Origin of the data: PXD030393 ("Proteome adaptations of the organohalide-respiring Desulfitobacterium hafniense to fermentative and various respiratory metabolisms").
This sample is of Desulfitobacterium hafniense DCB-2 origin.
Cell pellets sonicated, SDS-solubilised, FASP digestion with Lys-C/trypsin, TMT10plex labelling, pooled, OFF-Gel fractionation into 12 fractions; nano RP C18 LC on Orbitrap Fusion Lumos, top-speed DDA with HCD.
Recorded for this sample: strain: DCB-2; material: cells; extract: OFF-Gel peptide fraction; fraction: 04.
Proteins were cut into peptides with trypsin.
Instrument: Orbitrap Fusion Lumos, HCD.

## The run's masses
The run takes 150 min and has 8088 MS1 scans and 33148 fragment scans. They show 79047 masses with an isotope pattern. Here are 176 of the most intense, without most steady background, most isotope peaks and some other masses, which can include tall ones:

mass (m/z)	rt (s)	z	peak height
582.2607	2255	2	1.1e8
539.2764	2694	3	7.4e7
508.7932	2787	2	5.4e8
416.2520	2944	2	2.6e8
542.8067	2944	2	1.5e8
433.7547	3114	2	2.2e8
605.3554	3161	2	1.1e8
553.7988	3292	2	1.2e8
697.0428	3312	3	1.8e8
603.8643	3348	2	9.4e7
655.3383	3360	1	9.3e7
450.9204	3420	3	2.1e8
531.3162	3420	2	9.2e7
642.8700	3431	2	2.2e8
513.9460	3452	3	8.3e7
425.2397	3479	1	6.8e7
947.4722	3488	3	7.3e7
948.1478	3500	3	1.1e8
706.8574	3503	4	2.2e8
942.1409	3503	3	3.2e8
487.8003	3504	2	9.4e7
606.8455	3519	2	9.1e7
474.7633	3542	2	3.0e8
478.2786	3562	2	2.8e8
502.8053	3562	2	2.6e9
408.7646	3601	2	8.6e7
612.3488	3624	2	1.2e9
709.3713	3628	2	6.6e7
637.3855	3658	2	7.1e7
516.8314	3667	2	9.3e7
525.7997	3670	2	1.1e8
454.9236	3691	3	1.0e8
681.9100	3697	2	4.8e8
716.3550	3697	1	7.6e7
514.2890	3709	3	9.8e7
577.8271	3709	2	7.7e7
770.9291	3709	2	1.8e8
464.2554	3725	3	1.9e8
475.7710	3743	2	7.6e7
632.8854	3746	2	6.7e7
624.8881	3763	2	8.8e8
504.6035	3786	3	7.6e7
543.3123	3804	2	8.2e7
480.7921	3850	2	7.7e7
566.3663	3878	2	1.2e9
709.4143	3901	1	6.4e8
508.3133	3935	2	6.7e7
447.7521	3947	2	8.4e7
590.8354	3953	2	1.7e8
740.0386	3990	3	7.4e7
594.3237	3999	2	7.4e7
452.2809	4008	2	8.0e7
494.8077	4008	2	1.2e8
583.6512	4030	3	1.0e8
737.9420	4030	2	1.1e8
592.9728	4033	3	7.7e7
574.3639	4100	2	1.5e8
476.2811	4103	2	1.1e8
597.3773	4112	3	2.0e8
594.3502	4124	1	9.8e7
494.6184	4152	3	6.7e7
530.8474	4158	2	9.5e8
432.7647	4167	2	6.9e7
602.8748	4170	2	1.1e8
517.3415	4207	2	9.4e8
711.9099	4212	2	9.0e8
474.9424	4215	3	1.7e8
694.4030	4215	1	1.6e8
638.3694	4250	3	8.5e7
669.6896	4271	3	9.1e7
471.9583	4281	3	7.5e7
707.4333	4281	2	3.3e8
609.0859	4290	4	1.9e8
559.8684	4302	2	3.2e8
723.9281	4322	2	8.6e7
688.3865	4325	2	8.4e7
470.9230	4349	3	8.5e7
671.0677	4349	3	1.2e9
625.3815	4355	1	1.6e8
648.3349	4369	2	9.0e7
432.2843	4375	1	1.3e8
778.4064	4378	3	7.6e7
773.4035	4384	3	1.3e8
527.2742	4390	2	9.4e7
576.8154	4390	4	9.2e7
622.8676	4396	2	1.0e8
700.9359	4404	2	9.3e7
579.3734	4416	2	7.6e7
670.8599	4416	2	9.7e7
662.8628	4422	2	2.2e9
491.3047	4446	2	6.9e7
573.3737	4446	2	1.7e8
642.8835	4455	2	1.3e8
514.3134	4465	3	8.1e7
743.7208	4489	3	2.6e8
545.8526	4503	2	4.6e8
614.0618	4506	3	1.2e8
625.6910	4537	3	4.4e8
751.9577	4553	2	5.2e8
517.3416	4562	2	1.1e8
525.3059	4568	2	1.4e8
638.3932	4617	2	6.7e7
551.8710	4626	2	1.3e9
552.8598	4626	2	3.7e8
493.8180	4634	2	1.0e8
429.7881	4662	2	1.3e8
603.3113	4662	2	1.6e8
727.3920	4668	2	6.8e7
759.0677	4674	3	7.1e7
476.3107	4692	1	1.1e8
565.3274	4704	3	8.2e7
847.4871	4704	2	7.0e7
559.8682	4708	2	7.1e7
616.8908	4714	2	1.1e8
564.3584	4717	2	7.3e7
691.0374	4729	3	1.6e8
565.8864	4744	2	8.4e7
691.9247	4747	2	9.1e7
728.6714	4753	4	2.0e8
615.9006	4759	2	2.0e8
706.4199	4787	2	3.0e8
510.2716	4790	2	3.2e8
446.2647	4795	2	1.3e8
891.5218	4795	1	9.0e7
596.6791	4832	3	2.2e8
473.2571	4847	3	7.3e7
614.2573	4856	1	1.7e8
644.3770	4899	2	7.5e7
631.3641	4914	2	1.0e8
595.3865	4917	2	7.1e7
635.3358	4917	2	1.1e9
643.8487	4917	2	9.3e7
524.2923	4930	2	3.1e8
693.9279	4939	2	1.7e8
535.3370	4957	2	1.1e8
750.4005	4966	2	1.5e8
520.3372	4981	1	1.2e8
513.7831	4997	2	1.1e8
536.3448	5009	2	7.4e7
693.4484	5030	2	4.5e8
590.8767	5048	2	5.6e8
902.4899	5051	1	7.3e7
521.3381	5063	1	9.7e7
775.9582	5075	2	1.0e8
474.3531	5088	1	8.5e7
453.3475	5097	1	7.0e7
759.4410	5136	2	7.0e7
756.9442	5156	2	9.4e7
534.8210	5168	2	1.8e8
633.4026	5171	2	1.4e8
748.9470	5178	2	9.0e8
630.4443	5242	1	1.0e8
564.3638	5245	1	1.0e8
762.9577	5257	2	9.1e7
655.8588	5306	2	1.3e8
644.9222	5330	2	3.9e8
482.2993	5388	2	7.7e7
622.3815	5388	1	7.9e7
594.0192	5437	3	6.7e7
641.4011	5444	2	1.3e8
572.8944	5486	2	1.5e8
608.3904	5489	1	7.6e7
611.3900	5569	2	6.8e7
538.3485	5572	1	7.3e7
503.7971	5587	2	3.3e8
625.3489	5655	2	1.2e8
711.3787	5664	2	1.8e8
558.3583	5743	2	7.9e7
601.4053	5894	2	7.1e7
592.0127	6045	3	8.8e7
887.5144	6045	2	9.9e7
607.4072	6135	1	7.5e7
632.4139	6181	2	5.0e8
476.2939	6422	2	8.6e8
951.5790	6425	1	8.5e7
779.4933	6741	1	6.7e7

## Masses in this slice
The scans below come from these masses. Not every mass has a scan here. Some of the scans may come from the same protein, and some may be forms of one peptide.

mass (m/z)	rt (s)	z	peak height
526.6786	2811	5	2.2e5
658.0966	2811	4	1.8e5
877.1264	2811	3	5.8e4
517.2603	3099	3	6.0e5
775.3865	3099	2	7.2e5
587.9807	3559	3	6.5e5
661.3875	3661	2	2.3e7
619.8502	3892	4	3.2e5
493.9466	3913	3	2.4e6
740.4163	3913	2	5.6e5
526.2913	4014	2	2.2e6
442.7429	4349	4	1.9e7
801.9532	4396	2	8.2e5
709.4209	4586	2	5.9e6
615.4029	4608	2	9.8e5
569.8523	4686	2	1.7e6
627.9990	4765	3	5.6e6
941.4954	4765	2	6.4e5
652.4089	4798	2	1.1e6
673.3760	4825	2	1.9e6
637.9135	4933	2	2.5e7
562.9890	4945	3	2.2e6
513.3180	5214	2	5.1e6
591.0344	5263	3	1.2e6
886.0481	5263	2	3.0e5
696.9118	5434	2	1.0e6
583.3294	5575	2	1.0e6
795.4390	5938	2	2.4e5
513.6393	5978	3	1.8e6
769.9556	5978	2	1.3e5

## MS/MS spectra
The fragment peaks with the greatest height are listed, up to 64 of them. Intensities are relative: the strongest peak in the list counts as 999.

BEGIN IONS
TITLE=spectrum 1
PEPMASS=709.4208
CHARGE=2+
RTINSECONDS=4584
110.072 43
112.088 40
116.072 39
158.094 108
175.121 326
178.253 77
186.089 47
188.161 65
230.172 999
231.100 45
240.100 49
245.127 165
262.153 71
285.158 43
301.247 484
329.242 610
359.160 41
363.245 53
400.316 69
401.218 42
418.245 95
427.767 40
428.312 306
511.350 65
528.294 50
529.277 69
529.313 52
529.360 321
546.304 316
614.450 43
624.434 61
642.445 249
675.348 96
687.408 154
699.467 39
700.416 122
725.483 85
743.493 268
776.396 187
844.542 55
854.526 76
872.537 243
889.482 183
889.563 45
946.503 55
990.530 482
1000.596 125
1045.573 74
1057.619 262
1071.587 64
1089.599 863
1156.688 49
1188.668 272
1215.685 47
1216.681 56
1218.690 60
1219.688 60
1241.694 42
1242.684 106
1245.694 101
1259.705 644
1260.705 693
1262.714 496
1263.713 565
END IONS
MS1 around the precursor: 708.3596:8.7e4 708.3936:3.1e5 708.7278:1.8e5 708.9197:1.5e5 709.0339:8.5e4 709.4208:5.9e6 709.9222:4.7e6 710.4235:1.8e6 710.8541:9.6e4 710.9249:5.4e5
Sequence: (+229.16)-VVTLTEQGVSR [99%]
Protein: Protein translocase subunit SecA (secA, Q24MT3)
Annotated peaks: 230.17 -> whole tag, 1089.60 -> y10, 329.24 -> b1, 301.25 -> a1, 990.53 -> y9, 175.12 -> y1, 529.36 -> b3, 546.30 -> y5, 428.31 -> b2, 743.49 -> b5, 1057.62 -> b8, 642.45 -> b4, 872.54 -> b6, 776.40 -> y7, 889.48 -> y8, 245.13 -> y2-17, 1000.60 -> b7, 700.42 -> prec-18^2, 158.09 -> y1-17, 675.35 -> y6, 418.25 -> y4, 725.48 -> b5-18, 854.53 -> b6-18, 262.15 -> y2, 529.28 -> y5-17, 400.32 -> a2, 511.35 -> b3-18, 1071.59 -> y10-18, 624.43 -> b4-18, 844.54 -> a6, 528.29 -> y5-18, 1156.69 -> b9, 186.09 -> int(QG), 231.10 -> int(TE), 285.16 -> int(QGV), 614.45 -> a4, 401.22 -> y4-17, 359.16 -> int(TEQ), 112.09 -> immonium R-17

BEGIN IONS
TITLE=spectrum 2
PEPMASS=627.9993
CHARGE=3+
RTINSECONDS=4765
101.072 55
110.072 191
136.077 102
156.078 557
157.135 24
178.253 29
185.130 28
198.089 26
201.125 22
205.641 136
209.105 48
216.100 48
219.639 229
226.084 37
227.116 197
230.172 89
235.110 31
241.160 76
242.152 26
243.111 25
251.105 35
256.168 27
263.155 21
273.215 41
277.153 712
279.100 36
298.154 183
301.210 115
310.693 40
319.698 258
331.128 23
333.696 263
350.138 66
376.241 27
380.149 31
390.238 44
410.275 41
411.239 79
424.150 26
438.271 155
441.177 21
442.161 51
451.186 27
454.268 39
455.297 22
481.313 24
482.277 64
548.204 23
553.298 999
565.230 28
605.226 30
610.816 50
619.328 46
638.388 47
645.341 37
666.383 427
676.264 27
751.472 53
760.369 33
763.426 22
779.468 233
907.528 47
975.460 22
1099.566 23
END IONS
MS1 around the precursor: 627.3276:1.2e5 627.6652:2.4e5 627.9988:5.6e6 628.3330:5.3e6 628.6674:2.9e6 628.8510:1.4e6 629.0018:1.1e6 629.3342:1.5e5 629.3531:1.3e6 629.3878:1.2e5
Sequence: (+229.16)-AHDLLQNTDYAIAAH [99%]
Protein: Uroporphyrinogen-III decarboxylase-like protein (Dhaf_2640, B8FW54)
Annotated peaks: 553.30 -> b3, 277.15 -> b3^2, 156.08 -> y1, 666.38 -> b4, 333.70 -> b4^2, 779.47 -> b5, 219.64 -> b2^2, 227.12 -> y2, 110.07 -> immonium H, 298.15 -> y3, 438.27 -> b2, 301.21 -> b1, 136.08 -> immonium Y, 230.17 -> whole tag, 411.24 -> y4, 350.14 -> int(DYA), 482.28 -> y5, 101.07 -> immonium Q, 751.47 -> a5, 610.82 -> b9-17^2, 216.10 -> int(NT), 209.11 -> y2-18, 907.53 -> b6, 638.39 -> a4, 619.33 -> b9^2, 390.24 -> b5^2, 410.28 -> a2, 273.22 -> a1, 454.27 -> b6^2, 645.34 -> y6, 279.10 -> int(DY), 251.11 -> int(DY-28), 760.37 -> y7, 380.15 -> int(TDY), 235.11 -> int(YA), 185.13 -> int(AI), 451.19 -> int(TDYA), 256.17 -> int(AIA), 242.15 -> int(LQ), 198.09 -> int(NT-18), 243.11 -> int(QN), 157.14 -> int(AI-28), 331.13 -> int(NTD), 975.46 -> y9

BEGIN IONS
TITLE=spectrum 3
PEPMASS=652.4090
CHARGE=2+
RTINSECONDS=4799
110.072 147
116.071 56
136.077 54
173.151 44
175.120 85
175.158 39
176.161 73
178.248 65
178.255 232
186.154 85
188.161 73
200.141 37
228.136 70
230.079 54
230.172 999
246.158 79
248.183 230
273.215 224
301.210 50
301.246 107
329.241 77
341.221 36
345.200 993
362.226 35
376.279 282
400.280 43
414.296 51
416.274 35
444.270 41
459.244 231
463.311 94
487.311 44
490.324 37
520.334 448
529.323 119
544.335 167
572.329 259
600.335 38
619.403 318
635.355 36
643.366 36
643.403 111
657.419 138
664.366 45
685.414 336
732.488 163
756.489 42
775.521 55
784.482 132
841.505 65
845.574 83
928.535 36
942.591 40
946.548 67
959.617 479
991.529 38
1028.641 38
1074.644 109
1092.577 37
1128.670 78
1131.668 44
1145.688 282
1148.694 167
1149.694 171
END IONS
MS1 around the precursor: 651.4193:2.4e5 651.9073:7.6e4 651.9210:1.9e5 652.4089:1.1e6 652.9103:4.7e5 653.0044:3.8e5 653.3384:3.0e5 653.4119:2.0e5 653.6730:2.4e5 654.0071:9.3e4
Sequence: (+229.16)-N(+0.98)NLLVGSK(+229.16) [99%]
Protein: Ig domain protein (Dhaf_4481, B8FWI4)
Annotated peaks: 230.17 -> whole tag, 345.20 -> b1, 959.62 -> y7, 520.33 -> y3, 685.41 -> b4, 619.40 -> y4, 376.28 -> y1, 572.33 -> b3, 459.24 -> b2, 544.34 -> a3, 732.49 -> y5, 657.42 -> a4, 784.48 -> b5, 643.40 -> prec-18^2, 463.31 -> y2, 845.57 -> y6, 228.14 -> int(NL), 841.51 -> b6, 756.49 -> a5, 942.59 -> y7-17, 200.14 -> int(NL-28), 341.22 -> int(NLL), 928.54 -> b7

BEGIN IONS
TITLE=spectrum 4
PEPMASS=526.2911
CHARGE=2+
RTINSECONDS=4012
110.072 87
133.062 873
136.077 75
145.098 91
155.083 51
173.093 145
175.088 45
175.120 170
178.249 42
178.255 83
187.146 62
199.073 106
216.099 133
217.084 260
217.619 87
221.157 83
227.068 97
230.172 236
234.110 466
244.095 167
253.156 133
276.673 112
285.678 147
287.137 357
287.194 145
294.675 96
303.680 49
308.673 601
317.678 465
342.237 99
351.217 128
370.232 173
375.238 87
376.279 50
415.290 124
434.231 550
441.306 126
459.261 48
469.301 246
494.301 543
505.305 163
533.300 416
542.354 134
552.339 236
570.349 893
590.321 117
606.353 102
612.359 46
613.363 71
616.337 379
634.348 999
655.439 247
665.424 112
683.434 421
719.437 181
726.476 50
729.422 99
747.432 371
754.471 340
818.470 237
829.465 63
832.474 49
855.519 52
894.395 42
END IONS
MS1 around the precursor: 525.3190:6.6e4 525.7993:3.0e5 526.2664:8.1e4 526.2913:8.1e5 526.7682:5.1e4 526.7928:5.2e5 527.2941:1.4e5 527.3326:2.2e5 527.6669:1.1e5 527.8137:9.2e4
Sequence: (+229.16)-GM(+15.99)VTIATN [99%]
Protein: Protein translocase subunit SecA (secA, Q24MT3)
Annotated peaks: 634.35 -> b4, 570.35 -> b4-64, 133.06 -> y1, 434.23 -> b2, 234.11 -> y2, 683.43 -> b5-64, 533.30 -> b3, 616.34 -> b4-18, 747.43 -> b5, 287.14 -> y3-18, 754.47 -> b6-64, 217.08 -> y2-17, 469.30 -> b3-64, 818.47 -> b6, 230.17 -> whole tag, 719.44 -> a5, 370.23 -> b2-64, 505.31 -> a3, 287.19 -> b1, 173.09 -> int(AT), 216.10 -> y2-18, 606.35 -> a4, 729.42 -> b5-18, 145.10 -> int(AT-28), 855.52 -> b7-64, 155.08 -> int(AT-18)

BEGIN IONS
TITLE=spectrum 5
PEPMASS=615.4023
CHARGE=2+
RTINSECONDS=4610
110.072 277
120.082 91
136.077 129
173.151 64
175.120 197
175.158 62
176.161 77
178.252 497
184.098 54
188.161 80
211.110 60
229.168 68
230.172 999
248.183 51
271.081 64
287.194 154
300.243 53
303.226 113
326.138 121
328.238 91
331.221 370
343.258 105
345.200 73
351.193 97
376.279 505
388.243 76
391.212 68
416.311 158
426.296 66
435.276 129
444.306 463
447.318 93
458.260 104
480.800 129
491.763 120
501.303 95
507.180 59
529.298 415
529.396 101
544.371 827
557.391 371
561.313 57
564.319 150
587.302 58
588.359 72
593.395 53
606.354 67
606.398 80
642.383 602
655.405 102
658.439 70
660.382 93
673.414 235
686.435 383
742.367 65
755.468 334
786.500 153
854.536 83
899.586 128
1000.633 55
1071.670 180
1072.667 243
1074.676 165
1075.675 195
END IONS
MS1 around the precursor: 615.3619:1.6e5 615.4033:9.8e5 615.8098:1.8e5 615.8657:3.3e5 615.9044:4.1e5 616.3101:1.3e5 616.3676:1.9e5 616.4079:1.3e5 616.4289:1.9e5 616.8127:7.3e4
Sequence: (+229.16)-TLIEPAK(+229.16) [99%]
Protein: Glycerol operon regulatory protein (Dhaf_4386, B8FVI9)
Annotated peaks: 230.17 -> whole tag, 544.37 -> y3, 376.28 -> y1, 444.31 -> b2, 686.44 -> b4, 557.39 -> b3, 331.22 -> b1, 673.41 -> y4, 416.31 -> a2, 786.50 -> y5, 899.59 -> y6, 303.23 -> a1, 655.41 -> y4-18, 529.40 -> a3, 447.32 -> y2, 606.40 -> prec-18^2, 658.44 -> a4, 426.30 -> b2-18

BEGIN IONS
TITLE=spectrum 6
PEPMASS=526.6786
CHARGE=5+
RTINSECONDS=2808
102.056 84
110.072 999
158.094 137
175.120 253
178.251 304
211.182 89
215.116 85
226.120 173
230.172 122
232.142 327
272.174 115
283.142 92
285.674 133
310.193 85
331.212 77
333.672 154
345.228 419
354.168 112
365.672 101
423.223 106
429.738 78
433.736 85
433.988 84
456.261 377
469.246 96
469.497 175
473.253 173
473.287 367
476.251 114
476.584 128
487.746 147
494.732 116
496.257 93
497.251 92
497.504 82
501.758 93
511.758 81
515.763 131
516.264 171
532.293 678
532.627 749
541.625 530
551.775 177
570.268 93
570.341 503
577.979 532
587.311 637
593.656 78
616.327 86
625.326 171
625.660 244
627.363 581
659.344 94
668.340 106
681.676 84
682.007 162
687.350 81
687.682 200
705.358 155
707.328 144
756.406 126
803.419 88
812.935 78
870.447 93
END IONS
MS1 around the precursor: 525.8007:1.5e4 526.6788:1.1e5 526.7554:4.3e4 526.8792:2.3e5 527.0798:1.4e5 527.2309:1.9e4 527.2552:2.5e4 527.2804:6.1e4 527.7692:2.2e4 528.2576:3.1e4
Sequence: (+229.16)-TNRDEEQPARPVHNEGPQIGR [99%]
Protein: Protein translocase subunit SecA (secA, Q24MT3)
Annotated peaks: 110.07 -> immonium H, 587.31 -> b13^3, 627.36 -> y6, 541.63 -> b12^3, 570.34 -> y5, 345.23 -> y3, 456.26 -> y4-17, 473.29 -> y4, 232.14 -> y2, 175.12 -> y1, 625.66 -> b14^3 iso1, 551.78 -> b7^2, 226.12 -> int(QP), 625.33 -> b14^3, 705.36 -> b10-17^2, 487.75 -> b6^2, 158.09 -> y1-17, 285.67 -> y5^2, 476.58 -> b10^3 iso1, 756.41 -> y7, 230.17 -> whole tag, 476.25 -> b10^3, 668.34 -> b15^3, 423.22 -> b5^2, 870.45 -> y8, 283.14 -> int(GPQ), 803.42 -> b12-17^2, 215.12 -> y2-17, 102.06 -> immonium E, 687.35 -> b16^3

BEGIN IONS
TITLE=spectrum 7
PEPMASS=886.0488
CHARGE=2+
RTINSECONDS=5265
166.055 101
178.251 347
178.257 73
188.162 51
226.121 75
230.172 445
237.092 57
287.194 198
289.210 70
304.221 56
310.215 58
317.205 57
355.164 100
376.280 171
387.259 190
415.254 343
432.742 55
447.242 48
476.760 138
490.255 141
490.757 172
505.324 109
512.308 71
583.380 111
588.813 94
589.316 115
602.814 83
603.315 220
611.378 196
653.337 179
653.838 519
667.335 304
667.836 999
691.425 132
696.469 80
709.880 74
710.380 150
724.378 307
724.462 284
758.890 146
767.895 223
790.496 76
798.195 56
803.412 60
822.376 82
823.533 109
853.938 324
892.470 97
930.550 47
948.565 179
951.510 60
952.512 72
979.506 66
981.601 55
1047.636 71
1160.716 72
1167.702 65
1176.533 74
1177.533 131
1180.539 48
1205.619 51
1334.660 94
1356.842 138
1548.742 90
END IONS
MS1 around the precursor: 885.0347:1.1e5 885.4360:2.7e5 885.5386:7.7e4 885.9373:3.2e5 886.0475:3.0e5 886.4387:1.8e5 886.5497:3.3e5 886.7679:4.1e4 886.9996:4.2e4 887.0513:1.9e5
Sequence: (+229.16)-GQPVLVGTVSVEK(+229.16) [99%]
Protein: Protein translocase subunit SecA (secA, Q24MT3)
Annotated peaks: 230.17 -> whole tag, 415.25 -> b2, 724.46 -> b5, 287.19 -> b1, 611.38 -> b4, 387.26 -> a2, 948.57 -> y7, 376.28 -> y1, 1356.84 -> y11, 691.43 -> y4, 583.38 -> a4, 505.32 -> y2, 823.53 -> b6, 696.47 -> a5, 790.50 -> y5, 1160.72 -> y9, 512.31 -> b3, 1047.64 -> y8, 1167.70 -> b10, 310.22 -> int(PVL), 981.60 -> b8, 930.55 -> y7-18

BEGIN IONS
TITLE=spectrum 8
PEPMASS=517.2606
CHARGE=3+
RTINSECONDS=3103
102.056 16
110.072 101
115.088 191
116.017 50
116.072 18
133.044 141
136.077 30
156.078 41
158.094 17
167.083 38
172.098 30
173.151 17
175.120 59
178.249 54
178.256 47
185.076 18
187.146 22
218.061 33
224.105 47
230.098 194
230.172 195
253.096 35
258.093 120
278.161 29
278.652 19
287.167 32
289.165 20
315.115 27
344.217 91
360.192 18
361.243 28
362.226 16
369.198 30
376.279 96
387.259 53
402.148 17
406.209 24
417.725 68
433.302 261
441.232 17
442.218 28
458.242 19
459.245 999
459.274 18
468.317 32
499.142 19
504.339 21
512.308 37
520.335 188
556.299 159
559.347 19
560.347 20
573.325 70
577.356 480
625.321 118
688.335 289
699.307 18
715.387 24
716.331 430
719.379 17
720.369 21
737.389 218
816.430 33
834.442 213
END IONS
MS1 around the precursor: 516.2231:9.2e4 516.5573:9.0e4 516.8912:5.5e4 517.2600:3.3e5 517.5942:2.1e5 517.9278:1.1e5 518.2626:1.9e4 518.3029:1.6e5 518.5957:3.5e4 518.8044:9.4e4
Sequence: (+229.16)-NDPC(+57.02)PC(+57.02)GSGK(+229.16) [99%]
Protein: Protein translocase subunit SecA (secA, Q24MT3)
Annotated peaks: 459.25 -> b2, 577.36 -> y4, 716.33 -> b4, 688.34 -> a4, 433.30 -> y2, 737.39 -> y5, 834.44 -> y6, 230.17 -> whole tag, 230.10 -> int(PC(+57.02)-28), 520.34 -> y3, 556.30 -> b3, 133.04 -> immonium C(cam), 258.09 -> int(PC(+57.02)), 376.28 -> y1, 344.22 -> b1, 417.73 -> y6^2, 218.06 -> int(C(+57.02)G), 816.43 -> y6-18, 369.20 -> y5^2, 442.22 -> b2-17, 315.12 -> int(PC(+57.02)G), 720.37 -> y5-17, 559.35 -> y4-18, 360.19 -> y5-18^2, 699.31 -> b4-17, 441.23 -> b2-18, 719.38 -> y5-18, 402.15 -> int(PC(+57.02)GS)

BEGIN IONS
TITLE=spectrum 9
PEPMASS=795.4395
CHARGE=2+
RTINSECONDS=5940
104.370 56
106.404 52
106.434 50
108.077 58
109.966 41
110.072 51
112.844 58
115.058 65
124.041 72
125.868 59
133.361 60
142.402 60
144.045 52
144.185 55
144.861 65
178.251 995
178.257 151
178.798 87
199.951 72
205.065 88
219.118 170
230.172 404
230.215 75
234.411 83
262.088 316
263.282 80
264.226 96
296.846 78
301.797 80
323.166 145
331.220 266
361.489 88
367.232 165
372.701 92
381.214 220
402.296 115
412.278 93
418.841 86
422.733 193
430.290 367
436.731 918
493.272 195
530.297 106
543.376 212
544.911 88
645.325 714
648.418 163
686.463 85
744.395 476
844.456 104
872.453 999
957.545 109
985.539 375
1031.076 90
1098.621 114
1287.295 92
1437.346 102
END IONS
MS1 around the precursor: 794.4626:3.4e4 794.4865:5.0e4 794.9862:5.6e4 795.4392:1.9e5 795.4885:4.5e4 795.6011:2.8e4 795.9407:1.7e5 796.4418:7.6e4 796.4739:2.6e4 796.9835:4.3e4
Sequence: (+229.16)-HYDVQLIGGM(+15.99)VL [99%]
Protein: Protein translocase subunit SecA (secA, Q24MT3)
Annotated peaks: 872.45 -> b5, 645.33 -> b3, 744.40 -> b4, 230.17 -> whole tag, 985.54 -> b6, 262.09 -> int(GGM(+15.99)), 493.27 -> b6^2, 367.23 -> b1, 1098.62 -> b7, 957.55 -> a6, 530.30 -> b2, 844.46 -> a5, 110.07 -> immonium H

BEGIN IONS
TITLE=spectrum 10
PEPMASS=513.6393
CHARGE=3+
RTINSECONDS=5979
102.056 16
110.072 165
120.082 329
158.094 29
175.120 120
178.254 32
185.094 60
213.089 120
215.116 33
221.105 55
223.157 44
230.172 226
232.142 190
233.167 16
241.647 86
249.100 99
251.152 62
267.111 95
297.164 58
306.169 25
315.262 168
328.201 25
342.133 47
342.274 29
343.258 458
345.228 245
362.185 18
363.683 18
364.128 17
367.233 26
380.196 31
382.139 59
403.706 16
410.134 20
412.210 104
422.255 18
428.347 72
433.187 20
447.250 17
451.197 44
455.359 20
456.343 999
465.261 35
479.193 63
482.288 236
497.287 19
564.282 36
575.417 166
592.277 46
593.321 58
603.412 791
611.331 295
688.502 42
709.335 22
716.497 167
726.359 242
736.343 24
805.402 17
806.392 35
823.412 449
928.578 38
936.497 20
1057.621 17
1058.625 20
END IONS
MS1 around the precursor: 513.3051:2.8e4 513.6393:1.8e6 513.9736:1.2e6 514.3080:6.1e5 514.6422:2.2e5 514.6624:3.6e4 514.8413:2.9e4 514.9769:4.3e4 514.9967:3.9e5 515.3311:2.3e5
Sequence: (+229.16)-ILFLPDEHLGR [99%]
Protein: Quinolinate synthase (nadA, B8FY93)
Annotated peaks: 456.34 -> b2, 603.41 -> b3, 343.26 -> b1, 823.41 -> y7, 120.08 -> immonium F, 611.33 -> y5, 345.23 -> y3, 726.36 -> y6, 482.29 -> y4, 230.17 -> whole tag, 232.14 -> y2, 315.26 -> a1, 716.50 -> b4, 575.42 -> a3, 110.07 -> immonium H, 175.12 -> y1, 213.09 -> int(PD), 412.21 -> y7^2, 249.10 -> int(EH-18), 267.11 -> int(EH), 241.65 -> y4^2, 428.35 -> a2, 479.19 -> int(PDEH), 251.15 -> int(HL), 185.09 -> int(PD-28), 382.14 -> int(DEH), 297.16 -> y5-18^2, 593.32 -> y5-18, 342.13 -> int(PDE), 592.28 -> int(PDEHL), 223.16 -> int(HL-28), 688.50 -> a4, 928.58 -> b6, 806.39 -> y7-17, 465.26 -> y4-17, 215.12 -> y2-17, 380.20 -> int(EHL), 158.09 -> y1-17, 306.17 -> y5^2, 328.20 -> y3-17, 709.34 -> y6-17, 1058.63 -> b7 iso1, 936.50 -> y8, 363.68 -> y6^2, 362.19 -> int(EHL-18), 1057.62 -> b7, 364.13 -> int(DEH-18), 805.40 -> y7-18, 102.06 -> immonium E

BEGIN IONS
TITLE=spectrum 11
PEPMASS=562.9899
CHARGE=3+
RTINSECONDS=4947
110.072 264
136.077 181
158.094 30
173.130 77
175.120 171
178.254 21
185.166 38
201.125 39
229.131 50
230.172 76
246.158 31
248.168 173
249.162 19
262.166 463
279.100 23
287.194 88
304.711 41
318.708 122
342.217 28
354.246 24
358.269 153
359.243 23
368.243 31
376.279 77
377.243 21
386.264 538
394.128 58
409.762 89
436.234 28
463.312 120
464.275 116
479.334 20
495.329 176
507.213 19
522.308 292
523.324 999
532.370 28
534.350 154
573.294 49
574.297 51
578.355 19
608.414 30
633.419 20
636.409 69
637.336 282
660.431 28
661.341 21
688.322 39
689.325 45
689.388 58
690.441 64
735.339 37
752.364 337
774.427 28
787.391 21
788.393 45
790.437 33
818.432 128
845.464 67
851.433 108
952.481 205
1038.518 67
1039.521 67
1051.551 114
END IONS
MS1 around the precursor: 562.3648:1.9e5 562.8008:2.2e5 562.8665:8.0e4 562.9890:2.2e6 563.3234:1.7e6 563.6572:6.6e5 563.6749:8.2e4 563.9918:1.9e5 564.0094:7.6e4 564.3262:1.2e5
Sequence: (+229.16)-GVHIVTVN(+0.98)DYLAR [99%]
Protein: Protein translocase subunit SecA (secA, Q24MT3)
Annotated peaks: 523.32 -> b3, 386.26 -> b2, 262.17 -> b3^2, 752.36 -> y6, 522.31 -> y4, 637.34 -> y5, 110.07 -> immonium H, 952.48 -> y8, 136.08 -> immonium Y, 495.33 -> a3, 175.12 -> y1, 358.27 -> a2, 318.71 -> b4^2, 1051.55 -> y9, 851.43 -> y7, 409.76 -> b6-18^2, 287.19 -> b1, 173.13 -> int(VT-28), 230.17 -> whole tag, 636.41 -> b4, 394.13 -> int(N(+0.98)DY), 229.13 -> y2-17, 201.13 -> int(VT), 735.34 -> y6-17, 246.16 -> y2, 368.24 -> b5^2, 608.41 -> a4, 158.09 -> y1-17, 342.22 -> y3-17, 279.10 -> int(DY), 359.24 -> y3, 507.21 -> int(N(+0.98)DYL)

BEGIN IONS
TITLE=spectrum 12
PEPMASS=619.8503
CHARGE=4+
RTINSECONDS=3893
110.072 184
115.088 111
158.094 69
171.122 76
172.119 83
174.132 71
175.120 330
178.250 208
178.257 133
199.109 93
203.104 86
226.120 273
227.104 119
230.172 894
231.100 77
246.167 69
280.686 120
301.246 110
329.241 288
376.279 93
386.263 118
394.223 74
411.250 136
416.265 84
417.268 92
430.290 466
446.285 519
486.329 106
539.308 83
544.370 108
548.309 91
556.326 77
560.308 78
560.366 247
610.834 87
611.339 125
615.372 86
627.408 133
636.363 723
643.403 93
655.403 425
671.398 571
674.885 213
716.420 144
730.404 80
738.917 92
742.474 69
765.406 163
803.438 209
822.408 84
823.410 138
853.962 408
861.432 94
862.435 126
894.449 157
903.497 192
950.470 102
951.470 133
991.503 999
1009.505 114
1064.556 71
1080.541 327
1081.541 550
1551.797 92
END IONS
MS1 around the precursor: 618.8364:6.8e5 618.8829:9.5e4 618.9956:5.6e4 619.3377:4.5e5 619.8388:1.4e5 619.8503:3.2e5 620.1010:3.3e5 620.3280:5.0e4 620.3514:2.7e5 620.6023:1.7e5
Sequence: (+229.16)-VTP(+15.99)QVTEQK(+229.16)PEEPQHVR [70%]
Protein: Protein translocase subunit SecA (secA, Q24MT3), if the peptide is right
Annotated peaks: 991.50 -> y8, 230.17 -> whole tag, 636.36 -> y5, 671.40 -> b4, 430.29 -> b2, 853.96 -> y12^2, 175.12 -> y1, 329.24 -> b1, 226.12 -> int(PQ), 674.89 -> y9^2, 803.44 -> y11^2, 903.50 -> y13^2, 110.07 -> immonium H, 765.41 -> y6, 894.45 -> y7, 716.42 -> int(TEQK(+229.16)), 411.25 -> y3, 227.10 -> int(PE), 301.25 -> a1, 486.33 -> int(QK(+229.16)), 199.11 -> int(PE-28), 643.40 -> a4, 738.92 -> y10^2, 203.10 -> int(TE-28), 615.37 -> int(EQK(+229.16)), 539.31 -> y4, 730.40 -> y10-17^2, 231.10 -> int(TE), 394.22 -> y3-17, 158.09 -> y1-17

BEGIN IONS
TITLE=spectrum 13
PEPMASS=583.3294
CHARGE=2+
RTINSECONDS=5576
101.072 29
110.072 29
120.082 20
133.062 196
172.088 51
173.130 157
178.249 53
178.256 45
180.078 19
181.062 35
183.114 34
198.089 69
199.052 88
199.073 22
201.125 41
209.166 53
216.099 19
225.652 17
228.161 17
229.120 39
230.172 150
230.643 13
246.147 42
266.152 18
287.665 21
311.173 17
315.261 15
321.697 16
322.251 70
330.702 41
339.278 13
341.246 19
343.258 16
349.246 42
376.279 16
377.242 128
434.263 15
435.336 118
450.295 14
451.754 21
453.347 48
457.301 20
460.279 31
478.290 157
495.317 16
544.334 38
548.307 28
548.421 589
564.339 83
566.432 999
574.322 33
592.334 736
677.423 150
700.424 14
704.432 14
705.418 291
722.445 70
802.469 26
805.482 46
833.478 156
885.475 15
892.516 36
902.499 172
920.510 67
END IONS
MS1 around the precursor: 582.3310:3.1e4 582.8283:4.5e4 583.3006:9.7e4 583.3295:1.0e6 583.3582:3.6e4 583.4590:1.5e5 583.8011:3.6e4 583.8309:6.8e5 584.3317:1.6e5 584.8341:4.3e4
Sequence: (+229.16)-FTNLQSLN [99%]
Protein: Ig domain protein (Dhaf_4481, B8FWI4)
Annotated peaks: 592.33 -> b3, 705.42 -> b4, 133.06 -> y1, 902.50 -> b6-18, 478.29 -> b2, 833.48 -> b5, 677.42 -> a4, 230.17 -> whole tag, 377.24 -> b1, 564.34 -> a3, 920.51 -> b6, 805.48 -> a5, 349.25 -> a1, 246.15 -> y2, 229.12 -> y2-17, 892.52 -> a6, 574.32 -> y5, 460.28 -> b2-18, 101.07 -> immonium Q, 120.08 -> immonium F, 450.30 -> a2

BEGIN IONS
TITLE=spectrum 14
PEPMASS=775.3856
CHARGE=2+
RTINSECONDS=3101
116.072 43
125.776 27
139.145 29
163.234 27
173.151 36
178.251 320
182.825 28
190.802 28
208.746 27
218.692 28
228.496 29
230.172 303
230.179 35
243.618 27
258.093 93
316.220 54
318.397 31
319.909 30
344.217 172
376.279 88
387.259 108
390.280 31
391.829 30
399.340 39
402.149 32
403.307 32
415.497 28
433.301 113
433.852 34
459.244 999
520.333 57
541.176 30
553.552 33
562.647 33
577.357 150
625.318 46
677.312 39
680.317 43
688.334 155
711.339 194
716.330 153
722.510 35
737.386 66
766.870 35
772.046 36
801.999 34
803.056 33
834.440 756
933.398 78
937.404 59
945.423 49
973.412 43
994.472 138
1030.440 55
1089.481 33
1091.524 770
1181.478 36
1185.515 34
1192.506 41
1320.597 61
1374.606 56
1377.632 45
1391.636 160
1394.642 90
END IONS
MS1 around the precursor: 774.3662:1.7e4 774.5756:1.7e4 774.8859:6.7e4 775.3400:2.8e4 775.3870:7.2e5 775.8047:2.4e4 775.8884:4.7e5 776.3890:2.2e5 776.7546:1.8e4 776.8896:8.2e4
The same neutral mass as scan 8, in a different charge state and at about the same time. The peaks in common include that scan's b2, b4, y1, y2, y3, y4, y5 and y6.
Sequence: (+229.16)-NDPC(+57.02)PC(+57.02)GSGK(+229.16) [99%]
Protein: Protein translocase subunit SecA (secA, Q24MT3)
Annotated peaks: 459.24 -> b2, 1091.52 -> y8, 834.44 -> y6, 230.17 -> whole tag, 344.22 -> b1, 688.33 -> a4, 716.33 -> b4, 577.36 -> y4, 994.47 -> y7, 433.30 -> y2, 258.09 -> int(PC(+57.02)), 376.28 -> y1, 737.39 -> y5, 520.33 -> y3, 1030.44 -> b7, 316.22 -> a1, 945.42 -> a6, 973.41 -> b6, 766.87 -> prec-17^2, 402.15 -> int(PC(+57.02)GS)

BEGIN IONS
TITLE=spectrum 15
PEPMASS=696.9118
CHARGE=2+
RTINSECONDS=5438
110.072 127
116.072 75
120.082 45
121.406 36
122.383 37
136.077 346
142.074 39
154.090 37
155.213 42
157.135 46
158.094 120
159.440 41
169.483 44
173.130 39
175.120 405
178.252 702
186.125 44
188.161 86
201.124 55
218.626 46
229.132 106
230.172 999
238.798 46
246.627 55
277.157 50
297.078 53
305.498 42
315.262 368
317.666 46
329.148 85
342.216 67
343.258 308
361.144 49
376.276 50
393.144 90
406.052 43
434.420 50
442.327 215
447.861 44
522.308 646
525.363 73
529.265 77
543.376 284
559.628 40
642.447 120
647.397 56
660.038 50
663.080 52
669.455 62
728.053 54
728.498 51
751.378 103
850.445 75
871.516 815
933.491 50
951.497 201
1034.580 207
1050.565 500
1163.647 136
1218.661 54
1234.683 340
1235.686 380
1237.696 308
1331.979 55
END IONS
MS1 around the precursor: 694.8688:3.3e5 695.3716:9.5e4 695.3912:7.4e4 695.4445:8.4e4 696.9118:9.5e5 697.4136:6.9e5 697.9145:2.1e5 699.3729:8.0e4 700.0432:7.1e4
Sequence: (+229.16)-IVTVNDYLAR [99%]
Protein: Protein translocase subunit SecA (secA, Q24MT3)
Annotated peaks: 230.17 -> whole tag, 871.52 -> b6, 522.31 -> y4, 1050.57 -> y9, 175.12 -> y1, 315.26 -> a1, 136.08 -> immonium Y, 343.26 -> b1, 543.38 -> b3, 442.33 -> b2, 1034.58 -> b7, 951.50 -> y8, 158.09 -> y1-17, 642.45 -> b4, 229.13 -> y2-17, 751.38 -> y6, 393.14 -> int(NDY), 329.15 -> int(VND), 850.45 -> y7, 525.36 -> b3-18, 342.22 -> y3-17, 201.12 -> int(VT), 277.16 -> int(YL), 933.49 -> y8-18, 173.13 -> int(VT-28)

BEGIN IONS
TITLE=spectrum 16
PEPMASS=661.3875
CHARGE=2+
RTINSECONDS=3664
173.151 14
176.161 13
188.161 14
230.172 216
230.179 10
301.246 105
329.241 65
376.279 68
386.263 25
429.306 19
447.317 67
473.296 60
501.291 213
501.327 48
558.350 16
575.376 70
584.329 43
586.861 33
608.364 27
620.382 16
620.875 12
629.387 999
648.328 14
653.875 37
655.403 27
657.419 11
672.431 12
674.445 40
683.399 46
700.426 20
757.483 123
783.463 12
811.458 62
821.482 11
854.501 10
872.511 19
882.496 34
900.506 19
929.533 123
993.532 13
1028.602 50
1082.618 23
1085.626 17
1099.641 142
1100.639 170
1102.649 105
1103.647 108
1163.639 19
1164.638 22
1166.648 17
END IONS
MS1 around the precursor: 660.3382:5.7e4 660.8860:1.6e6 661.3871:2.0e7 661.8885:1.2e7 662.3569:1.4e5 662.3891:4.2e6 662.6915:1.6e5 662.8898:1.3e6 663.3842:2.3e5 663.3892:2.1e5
Sequence: (+229.16)-VGDM(+15.99)VQAK(+229.16) [99%]
Protein: 4-hydroxy-3-methylbut-2-enyl diphosphate reductase (ispH, B8G2Q3)
Annotated peaks: 629.39 -> prec-64^2, 230.17 -> whole tag, 501.29 -> b3, 929.53 -> y7-64, 757.48 -> y5-64, 301.25 -> a1, 575.38 -> y3, 376.28 -> y1, 447.32 -> y2, 329.24 -> b1, 811.46 -> b6-64, 473.30 -> a3, 683.40 -> b5-64, 584.33 -> b4-64, 674.45 -> y4, 882.50 -> b7-64, 386.26 -> b2, 872.51 -> y6-64, 429.31 -> y2-18, 558.35 -> y3-17, 648.33 -> b4, 993.53 -> y7, 821.48 -> y5, 657.42 -> y4-17

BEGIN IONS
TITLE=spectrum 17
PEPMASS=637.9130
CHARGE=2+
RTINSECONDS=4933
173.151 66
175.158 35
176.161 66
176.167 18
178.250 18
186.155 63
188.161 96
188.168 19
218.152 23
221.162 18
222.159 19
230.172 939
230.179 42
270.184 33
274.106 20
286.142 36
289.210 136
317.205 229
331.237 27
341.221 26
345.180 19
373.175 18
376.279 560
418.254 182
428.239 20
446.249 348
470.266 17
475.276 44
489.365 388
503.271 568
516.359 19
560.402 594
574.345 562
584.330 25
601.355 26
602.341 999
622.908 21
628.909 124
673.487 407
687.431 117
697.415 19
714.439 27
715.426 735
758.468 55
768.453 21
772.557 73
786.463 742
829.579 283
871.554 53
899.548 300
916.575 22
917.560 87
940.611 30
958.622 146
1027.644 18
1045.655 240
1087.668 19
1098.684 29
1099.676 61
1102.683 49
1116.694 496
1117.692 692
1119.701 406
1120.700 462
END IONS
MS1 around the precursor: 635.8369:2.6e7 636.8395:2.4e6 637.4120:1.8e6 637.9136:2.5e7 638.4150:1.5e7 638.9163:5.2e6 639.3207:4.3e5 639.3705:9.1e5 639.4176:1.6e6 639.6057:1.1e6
Sequence: (+229.16)-SEGVIALK(+229.16) [99%]
Protein: 4-hydroxy-3-methylbut-2-enyl diphosphate reductase (ispH, B8G2Q3)
Annotated peaks: 602.34 -> b4, 230.17 -> whole tag, 786.46 -> b6, 715.43 -> b5, 560.40 -> y3, 503.27 -> b3, 574.35 -> a4, 376.28 -> y1, 673.49 -> y4, 489.37 -> y2, 446.25 -> b2, 899.55 -> b7, 829.58 -> y6, 317.21 -> b1, 418.25 -> a2, 958.62 -> y7, 289.21 -> a1, 628.91 -> prec-18^2, 687.43 -> a5, 772.56 -> y5, 758.47 -> a6, 871.55 -> a7, 475.28 -> a3, 286.14 -> int(EGV), 270.18 -> int(GVI), 940.61 -> y7-18, 341.22 -> int(GVIA), 584.33 -> b4-18, 768.45 -> b6-18, 428.24 -> b2-18, 697.42 -> b5-18

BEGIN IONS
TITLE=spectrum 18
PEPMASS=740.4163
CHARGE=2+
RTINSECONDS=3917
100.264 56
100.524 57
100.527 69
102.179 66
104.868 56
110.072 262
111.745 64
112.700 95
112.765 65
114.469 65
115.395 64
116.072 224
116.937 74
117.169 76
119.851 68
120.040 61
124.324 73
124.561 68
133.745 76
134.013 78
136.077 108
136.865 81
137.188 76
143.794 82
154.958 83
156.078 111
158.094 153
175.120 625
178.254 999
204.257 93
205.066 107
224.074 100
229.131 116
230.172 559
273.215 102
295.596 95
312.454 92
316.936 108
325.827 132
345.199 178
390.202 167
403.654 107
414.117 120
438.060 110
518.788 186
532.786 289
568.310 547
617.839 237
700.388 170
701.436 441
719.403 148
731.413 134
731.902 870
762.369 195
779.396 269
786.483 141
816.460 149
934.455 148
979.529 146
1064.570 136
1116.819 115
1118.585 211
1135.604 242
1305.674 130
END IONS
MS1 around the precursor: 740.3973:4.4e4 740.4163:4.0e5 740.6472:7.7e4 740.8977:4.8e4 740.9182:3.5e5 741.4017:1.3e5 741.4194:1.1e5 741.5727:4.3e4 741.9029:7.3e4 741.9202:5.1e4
Sequence: (+229.16)-DRYDTALAVAR [99%]
Protein: Ig domain protein (Dhaf_4481, B8FWI4)
Annotated peaks: 731.90 -> prec-17^2, 175.12 -> y1, 230.17 -> whole tag, 568.31 -> b8^2, 701.44 -> y7, 532.79 -> b7^2, 779.40 -> b4, 1135.60 -> b8, 617.84 -> b9^2, 1118.59 -> b8-17, 762.37 -> b4-17, 345.20 -> b1, 158.09 -> y1-17, 816.46 -> y8, 934.46 -> b6-17, 979.53 -> y9, 1064.57 -> b7, 731.41 -> prec-18^2, 229.13 -> y2-17, 136.08 -> immonium Y

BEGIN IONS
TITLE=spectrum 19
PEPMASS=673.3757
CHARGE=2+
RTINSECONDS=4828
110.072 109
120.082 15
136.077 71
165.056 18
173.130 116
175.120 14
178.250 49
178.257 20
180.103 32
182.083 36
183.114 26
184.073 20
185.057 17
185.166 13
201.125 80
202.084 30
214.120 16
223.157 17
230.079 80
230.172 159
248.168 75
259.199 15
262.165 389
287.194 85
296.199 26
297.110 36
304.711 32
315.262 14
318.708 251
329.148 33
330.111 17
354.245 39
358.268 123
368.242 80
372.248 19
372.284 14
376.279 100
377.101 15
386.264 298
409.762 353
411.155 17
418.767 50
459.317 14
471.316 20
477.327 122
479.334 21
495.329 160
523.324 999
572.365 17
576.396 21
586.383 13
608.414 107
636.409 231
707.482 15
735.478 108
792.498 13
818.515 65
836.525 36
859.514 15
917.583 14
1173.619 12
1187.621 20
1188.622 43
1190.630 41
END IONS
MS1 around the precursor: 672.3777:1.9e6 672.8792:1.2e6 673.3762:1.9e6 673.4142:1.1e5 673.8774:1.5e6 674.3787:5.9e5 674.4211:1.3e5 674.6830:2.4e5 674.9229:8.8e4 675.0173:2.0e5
Relative to scan 11, this peptide measures about 341.21 Da lighter. Shared peaks include that scan's b1, b2, b3, b4 and b5^2. Moved by the same mass: scan 11's y6 to 411.16 (y3 here).
Sequence: (+229.16)-GVHIVTVNDY [99%]
Protein: Protein translocase subunit SecA (secA, Q24MT3)
Annotated peaks: 523.32 -> b3, 409.76 -> b6-18^2, 386.26 -> b2, 636.41 -> b4, 495.33 -> a3, 230.17 -> whole tag, 358.27 -> a2, 173.13 -> int(VT-28), 110.07 -> immonium H, 735.48 -> b5, 608.41 -> a4, 287.19 -> b1, 230.08 -> int(ND), 368.24 -> b5^2, 201.13 -> int(VT), 136.08 -> immonium Y, 818.52 -> b6-18, 418.77 -> b6^2, 182.08 -> y1, 836.53 -> b6, 297.11 -> y2, 329.15 -> int(VND), 202.08 -> int(ND-28), 183.11 -> int(VT-18), 411.16 -> y3, 214.12 -> int(VN), 259.20 -> a1, 707.48 -> a5, 917.58 -> b7-18

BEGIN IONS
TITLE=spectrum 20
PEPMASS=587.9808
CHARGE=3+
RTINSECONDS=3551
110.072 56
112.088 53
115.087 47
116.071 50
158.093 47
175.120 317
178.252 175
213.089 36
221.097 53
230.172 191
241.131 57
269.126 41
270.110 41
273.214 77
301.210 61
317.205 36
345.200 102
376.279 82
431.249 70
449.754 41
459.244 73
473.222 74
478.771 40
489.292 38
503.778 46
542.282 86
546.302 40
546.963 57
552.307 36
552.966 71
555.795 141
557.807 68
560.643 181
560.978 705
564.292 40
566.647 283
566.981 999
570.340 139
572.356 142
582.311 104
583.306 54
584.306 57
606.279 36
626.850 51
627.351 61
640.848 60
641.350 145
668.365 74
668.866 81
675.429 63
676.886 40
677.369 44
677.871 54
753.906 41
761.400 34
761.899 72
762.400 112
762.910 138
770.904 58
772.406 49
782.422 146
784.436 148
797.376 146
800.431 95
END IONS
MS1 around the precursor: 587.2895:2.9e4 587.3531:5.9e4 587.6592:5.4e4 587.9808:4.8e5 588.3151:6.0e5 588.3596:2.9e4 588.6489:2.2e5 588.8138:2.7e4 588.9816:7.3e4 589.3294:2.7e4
Sequence: (+229.16)-DNM(+15.99)VTRP(+15.99)DGLVQR [70%]
Protein: Protein translocase subunit SecA (secA, Q24MT3), if the peptide is right
Annotated peaks: 175.12 -> y1, 566.65 -> prec-64^3, 230.17 -> whole tag, 782.42 -> y7-18, 641.35 -> b4-64, 572.36 -> y5, 345.20 -> b1, 800.43 -> y7, 542.28 -> b3-64, 459.24 -> b2, 431.25 -> a2, 112.09 -> immonium R-17, 158.09 -> y1-17, 478.77 -> y8^2, 606.28 -> b3, 317.21 -> a1

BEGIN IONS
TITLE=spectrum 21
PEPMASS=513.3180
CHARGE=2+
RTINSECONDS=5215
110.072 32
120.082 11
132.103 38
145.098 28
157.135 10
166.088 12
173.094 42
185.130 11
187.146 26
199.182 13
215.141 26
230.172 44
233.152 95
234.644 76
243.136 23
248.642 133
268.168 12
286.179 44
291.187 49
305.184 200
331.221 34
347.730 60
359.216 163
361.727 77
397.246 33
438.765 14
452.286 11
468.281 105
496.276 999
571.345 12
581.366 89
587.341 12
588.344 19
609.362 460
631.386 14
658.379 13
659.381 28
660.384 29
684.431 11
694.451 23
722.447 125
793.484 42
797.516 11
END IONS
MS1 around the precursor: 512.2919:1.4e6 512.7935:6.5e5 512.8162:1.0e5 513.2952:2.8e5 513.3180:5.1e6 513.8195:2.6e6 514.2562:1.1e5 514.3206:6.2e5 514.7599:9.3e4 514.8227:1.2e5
Sequence: (+229.16)-EHLLATL [99%]
Protein: 4-hydroxy-3-methylbut-2-enyl diphosphate reductase (ispH, B8G2Q3)
Annotated peaks: 496.28 -> b2, 609.36 -> b3, 359.22 -> b1, 722.45 -> b4, 468.28 -> a2, 233.15 -> y2, 581.37 -> a3, 361.73 -> b4^2, 230.17 -> whole tag, 286.18 -> y3-18, 173.09 -> int(AT), 793.48 -> b5, 132.10 -> y1, 331.22 -> a1, 397.25 -> b5^2, 110.07 -> immonium H, 145.10 -> int(AT-28), 215.14 -> y2-18, 694.45 -> a4, 438.77 -> b6-18^2, 185.13 -> int(LA), 157.14 -> int(LA-28)

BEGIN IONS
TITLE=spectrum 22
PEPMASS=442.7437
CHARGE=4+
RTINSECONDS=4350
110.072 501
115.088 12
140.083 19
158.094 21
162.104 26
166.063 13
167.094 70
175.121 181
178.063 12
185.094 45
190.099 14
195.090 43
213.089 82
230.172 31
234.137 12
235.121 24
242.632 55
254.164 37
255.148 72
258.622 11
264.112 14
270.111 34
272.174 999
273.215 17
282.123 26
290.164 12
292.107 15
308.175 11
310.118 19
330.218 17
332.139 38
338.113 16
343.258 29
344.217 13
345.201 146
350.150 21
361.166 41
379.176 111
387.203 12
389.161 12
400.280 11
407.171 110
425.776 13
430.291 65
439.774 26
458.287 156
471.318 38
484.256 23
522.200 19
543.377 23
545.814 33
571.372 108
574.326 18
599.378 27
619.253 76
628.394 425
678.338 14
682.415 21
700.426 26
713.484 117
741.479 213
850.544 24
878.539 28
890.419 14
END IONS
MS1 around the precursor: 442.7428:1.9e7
Sequence: (+229.16)-DLLGLHPDGHPDPR [99%]
Protein: NADH dehydrogenase (Ubiquinone) 30 kDa subunit (Dhaf_4284, B8FUL9)
Annotated peaks: 272.17 -> y2, 110.07 -> immonium H, 628.39 -> b4, 741.48 -> b5, 175.12 -> y1, 458.29 -> b2, 345.20 -> b1, 713.48 -> a5, 407.17 -> int(HPDG), 571.37 -> b3, 213.09 -> int(PD), 619.25 -> int(PDGHPD), 255.15 -> y2-17, 167.09 -> int(GH-28), 430.29 -> a2, 242.63 -> y4^2, 185.09 -> int(PD-28), 195.09 -> int(GH), 254.16 -> y2-18, 270.11 -> int(PDG), 545.81 -> b8^2, 230.17 -> whole tag, 878.54 -> b6, 439.77 -> b6^2, 850.54 -> a6, 235.12 -> int(HP), 484.26 -> y4, 543.38 -> a3, 350.15 -> int(HPD), 158.09 -> y1-17, 310.12 -> int(DGH), 574.33 -> b9^2, 890.42 -> y8, 678.34 -> y6, 387.20 -> y3, 308.18 -> int(GLH)

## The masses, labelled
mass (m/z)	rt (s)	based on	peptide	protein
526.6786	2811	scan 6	(+229.16)-TNRDEEQPARPVHNEGPQIGR	secA
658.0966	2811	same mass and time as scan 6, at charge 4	(+229.16)-TNRDEEQPARPVHNEGPQIGR	secA
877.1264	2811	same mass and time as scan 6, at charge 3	(+229.16)-TNRDEEQPARPVHNEGPQIGR	secA
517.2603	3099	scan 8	(+229.16)-NDPC(+57.02)PC(+57.02)GSGK(+229.16)	secA
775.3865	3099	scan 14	(+229.16)-NDPC(+57.02)PC(+57.02)GSGK(+229.16)	secA
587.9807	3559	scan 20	(+229.16)-DNM(+15.99)VTRP(+15.99)DGLVQR (uncertain)	secA, if the peptide is right
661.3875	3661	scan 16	(+229.16)-VGDM(+15.99)VQAK(+229.16)	ispH
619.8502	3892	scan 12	(+229.16)-VTP(+15.99)QVTEQK(+229.16)PEEPQHVR (uncertain)	secA, if the peptide is right
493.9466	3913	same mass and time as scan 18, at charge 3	(+229.16)-DRYDTALAVAR	Ig domain protein (B8FWI4)
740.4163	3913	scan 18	(+229.16)-DRYDTALAVAR	Ig domain protein (B8FWI4)
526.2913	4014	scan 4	(+229.16)-GM(+15.99)VTIATN	secA
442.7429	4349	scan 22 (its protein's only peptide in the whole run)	(+229.16)-DLLGLHPDGHPDPR	NADH dehydrogenase (Ubiquinone) 30 kDa subunit (B8FUL9) (rests on one peptide)
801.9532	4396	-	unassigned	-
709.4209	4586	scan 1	(+229.16)-VVTLTEQGVSR	secA
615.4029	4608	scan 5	(+229.16)-TLIEPAK(+229.16)	Glycerol operon regulatory protein (B8FVI9)
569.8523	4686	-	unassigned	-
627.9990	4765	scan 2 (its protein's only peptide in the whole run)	(+229.16)-AHDLLQNTDYAIAAH	Uroporphyrinogen-III decarboxylase-like protein (B8FW54) (rests on one peptide)
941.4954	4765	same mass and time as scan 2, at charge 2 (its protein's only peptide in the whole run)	(+229.16)-AHDLLQNTDYAIAAH	Uroporphyrinogen-III decarboxylase-like protein (B8FW54) (rests on one peptide)
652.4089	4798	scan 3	(+229.16)-N(+0.98)NLLVGSK(+229.16)	Ig domain protein (B8FWI4)
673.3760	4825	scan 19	(+229.16)-GVHIVTVNDY	secA
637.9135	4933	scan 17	(+229.16)-SEGVIALK(+229.16)	ispH
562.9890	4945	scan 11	(+229.16)-GVHIVTVN(+0.98)DYLAR	secA
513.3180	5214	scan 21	(+229.16)-EHLLATL	ispH
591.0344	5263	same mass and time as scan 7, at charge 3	(+229.16)-GQPVLVGTVSVEK(+229.16)	secA
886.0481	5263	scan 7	(+229.16)-GQPVLVGTVSVEK(+229.16)	secA
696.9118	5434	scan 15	(+229.16)-IVTVNDYLAR	secA
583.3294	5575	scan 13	(+229.16)-FTNLQSLN	Ig domain protein (B8FWI4)
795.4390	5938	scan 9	(+229.16)-HYDVQLIGGM(+15.99)VL	secA
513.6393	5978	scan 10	(+229.16)-ILFLPDEHLGR	nadA
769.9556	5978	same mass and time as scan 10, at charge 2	(+229.16)-ILFLPDEHLGR	nadA

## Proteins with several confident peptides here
- Scans 1, 4, 6, 7, 8, 9, 11, 14, 15 and 19: 9 peptides of Protein translocase subunit SecA (secA, Q24MT3). These scans cover residues 80-91, 122-134, 257-267, 428-440, 477-484 and 794-824 of its 834 residues. Scans 12 and 20 may belong here too.
- Scans 3, 13 and 18: 3 peptides of Ig domain protein (Dhaf_4481, B8FWI4). These scans cover residues 138-148, 529-536 and 539-546 of its 637 residues.
- Scans 16, 17 and 21: 3 peptides of 4-hydroxy-3-methylbut-2-enyl diphosphate reductase (ispH, B8G2Q3). These scans cover residues 321-328, 462-468 and 602-609 of its 661 residues.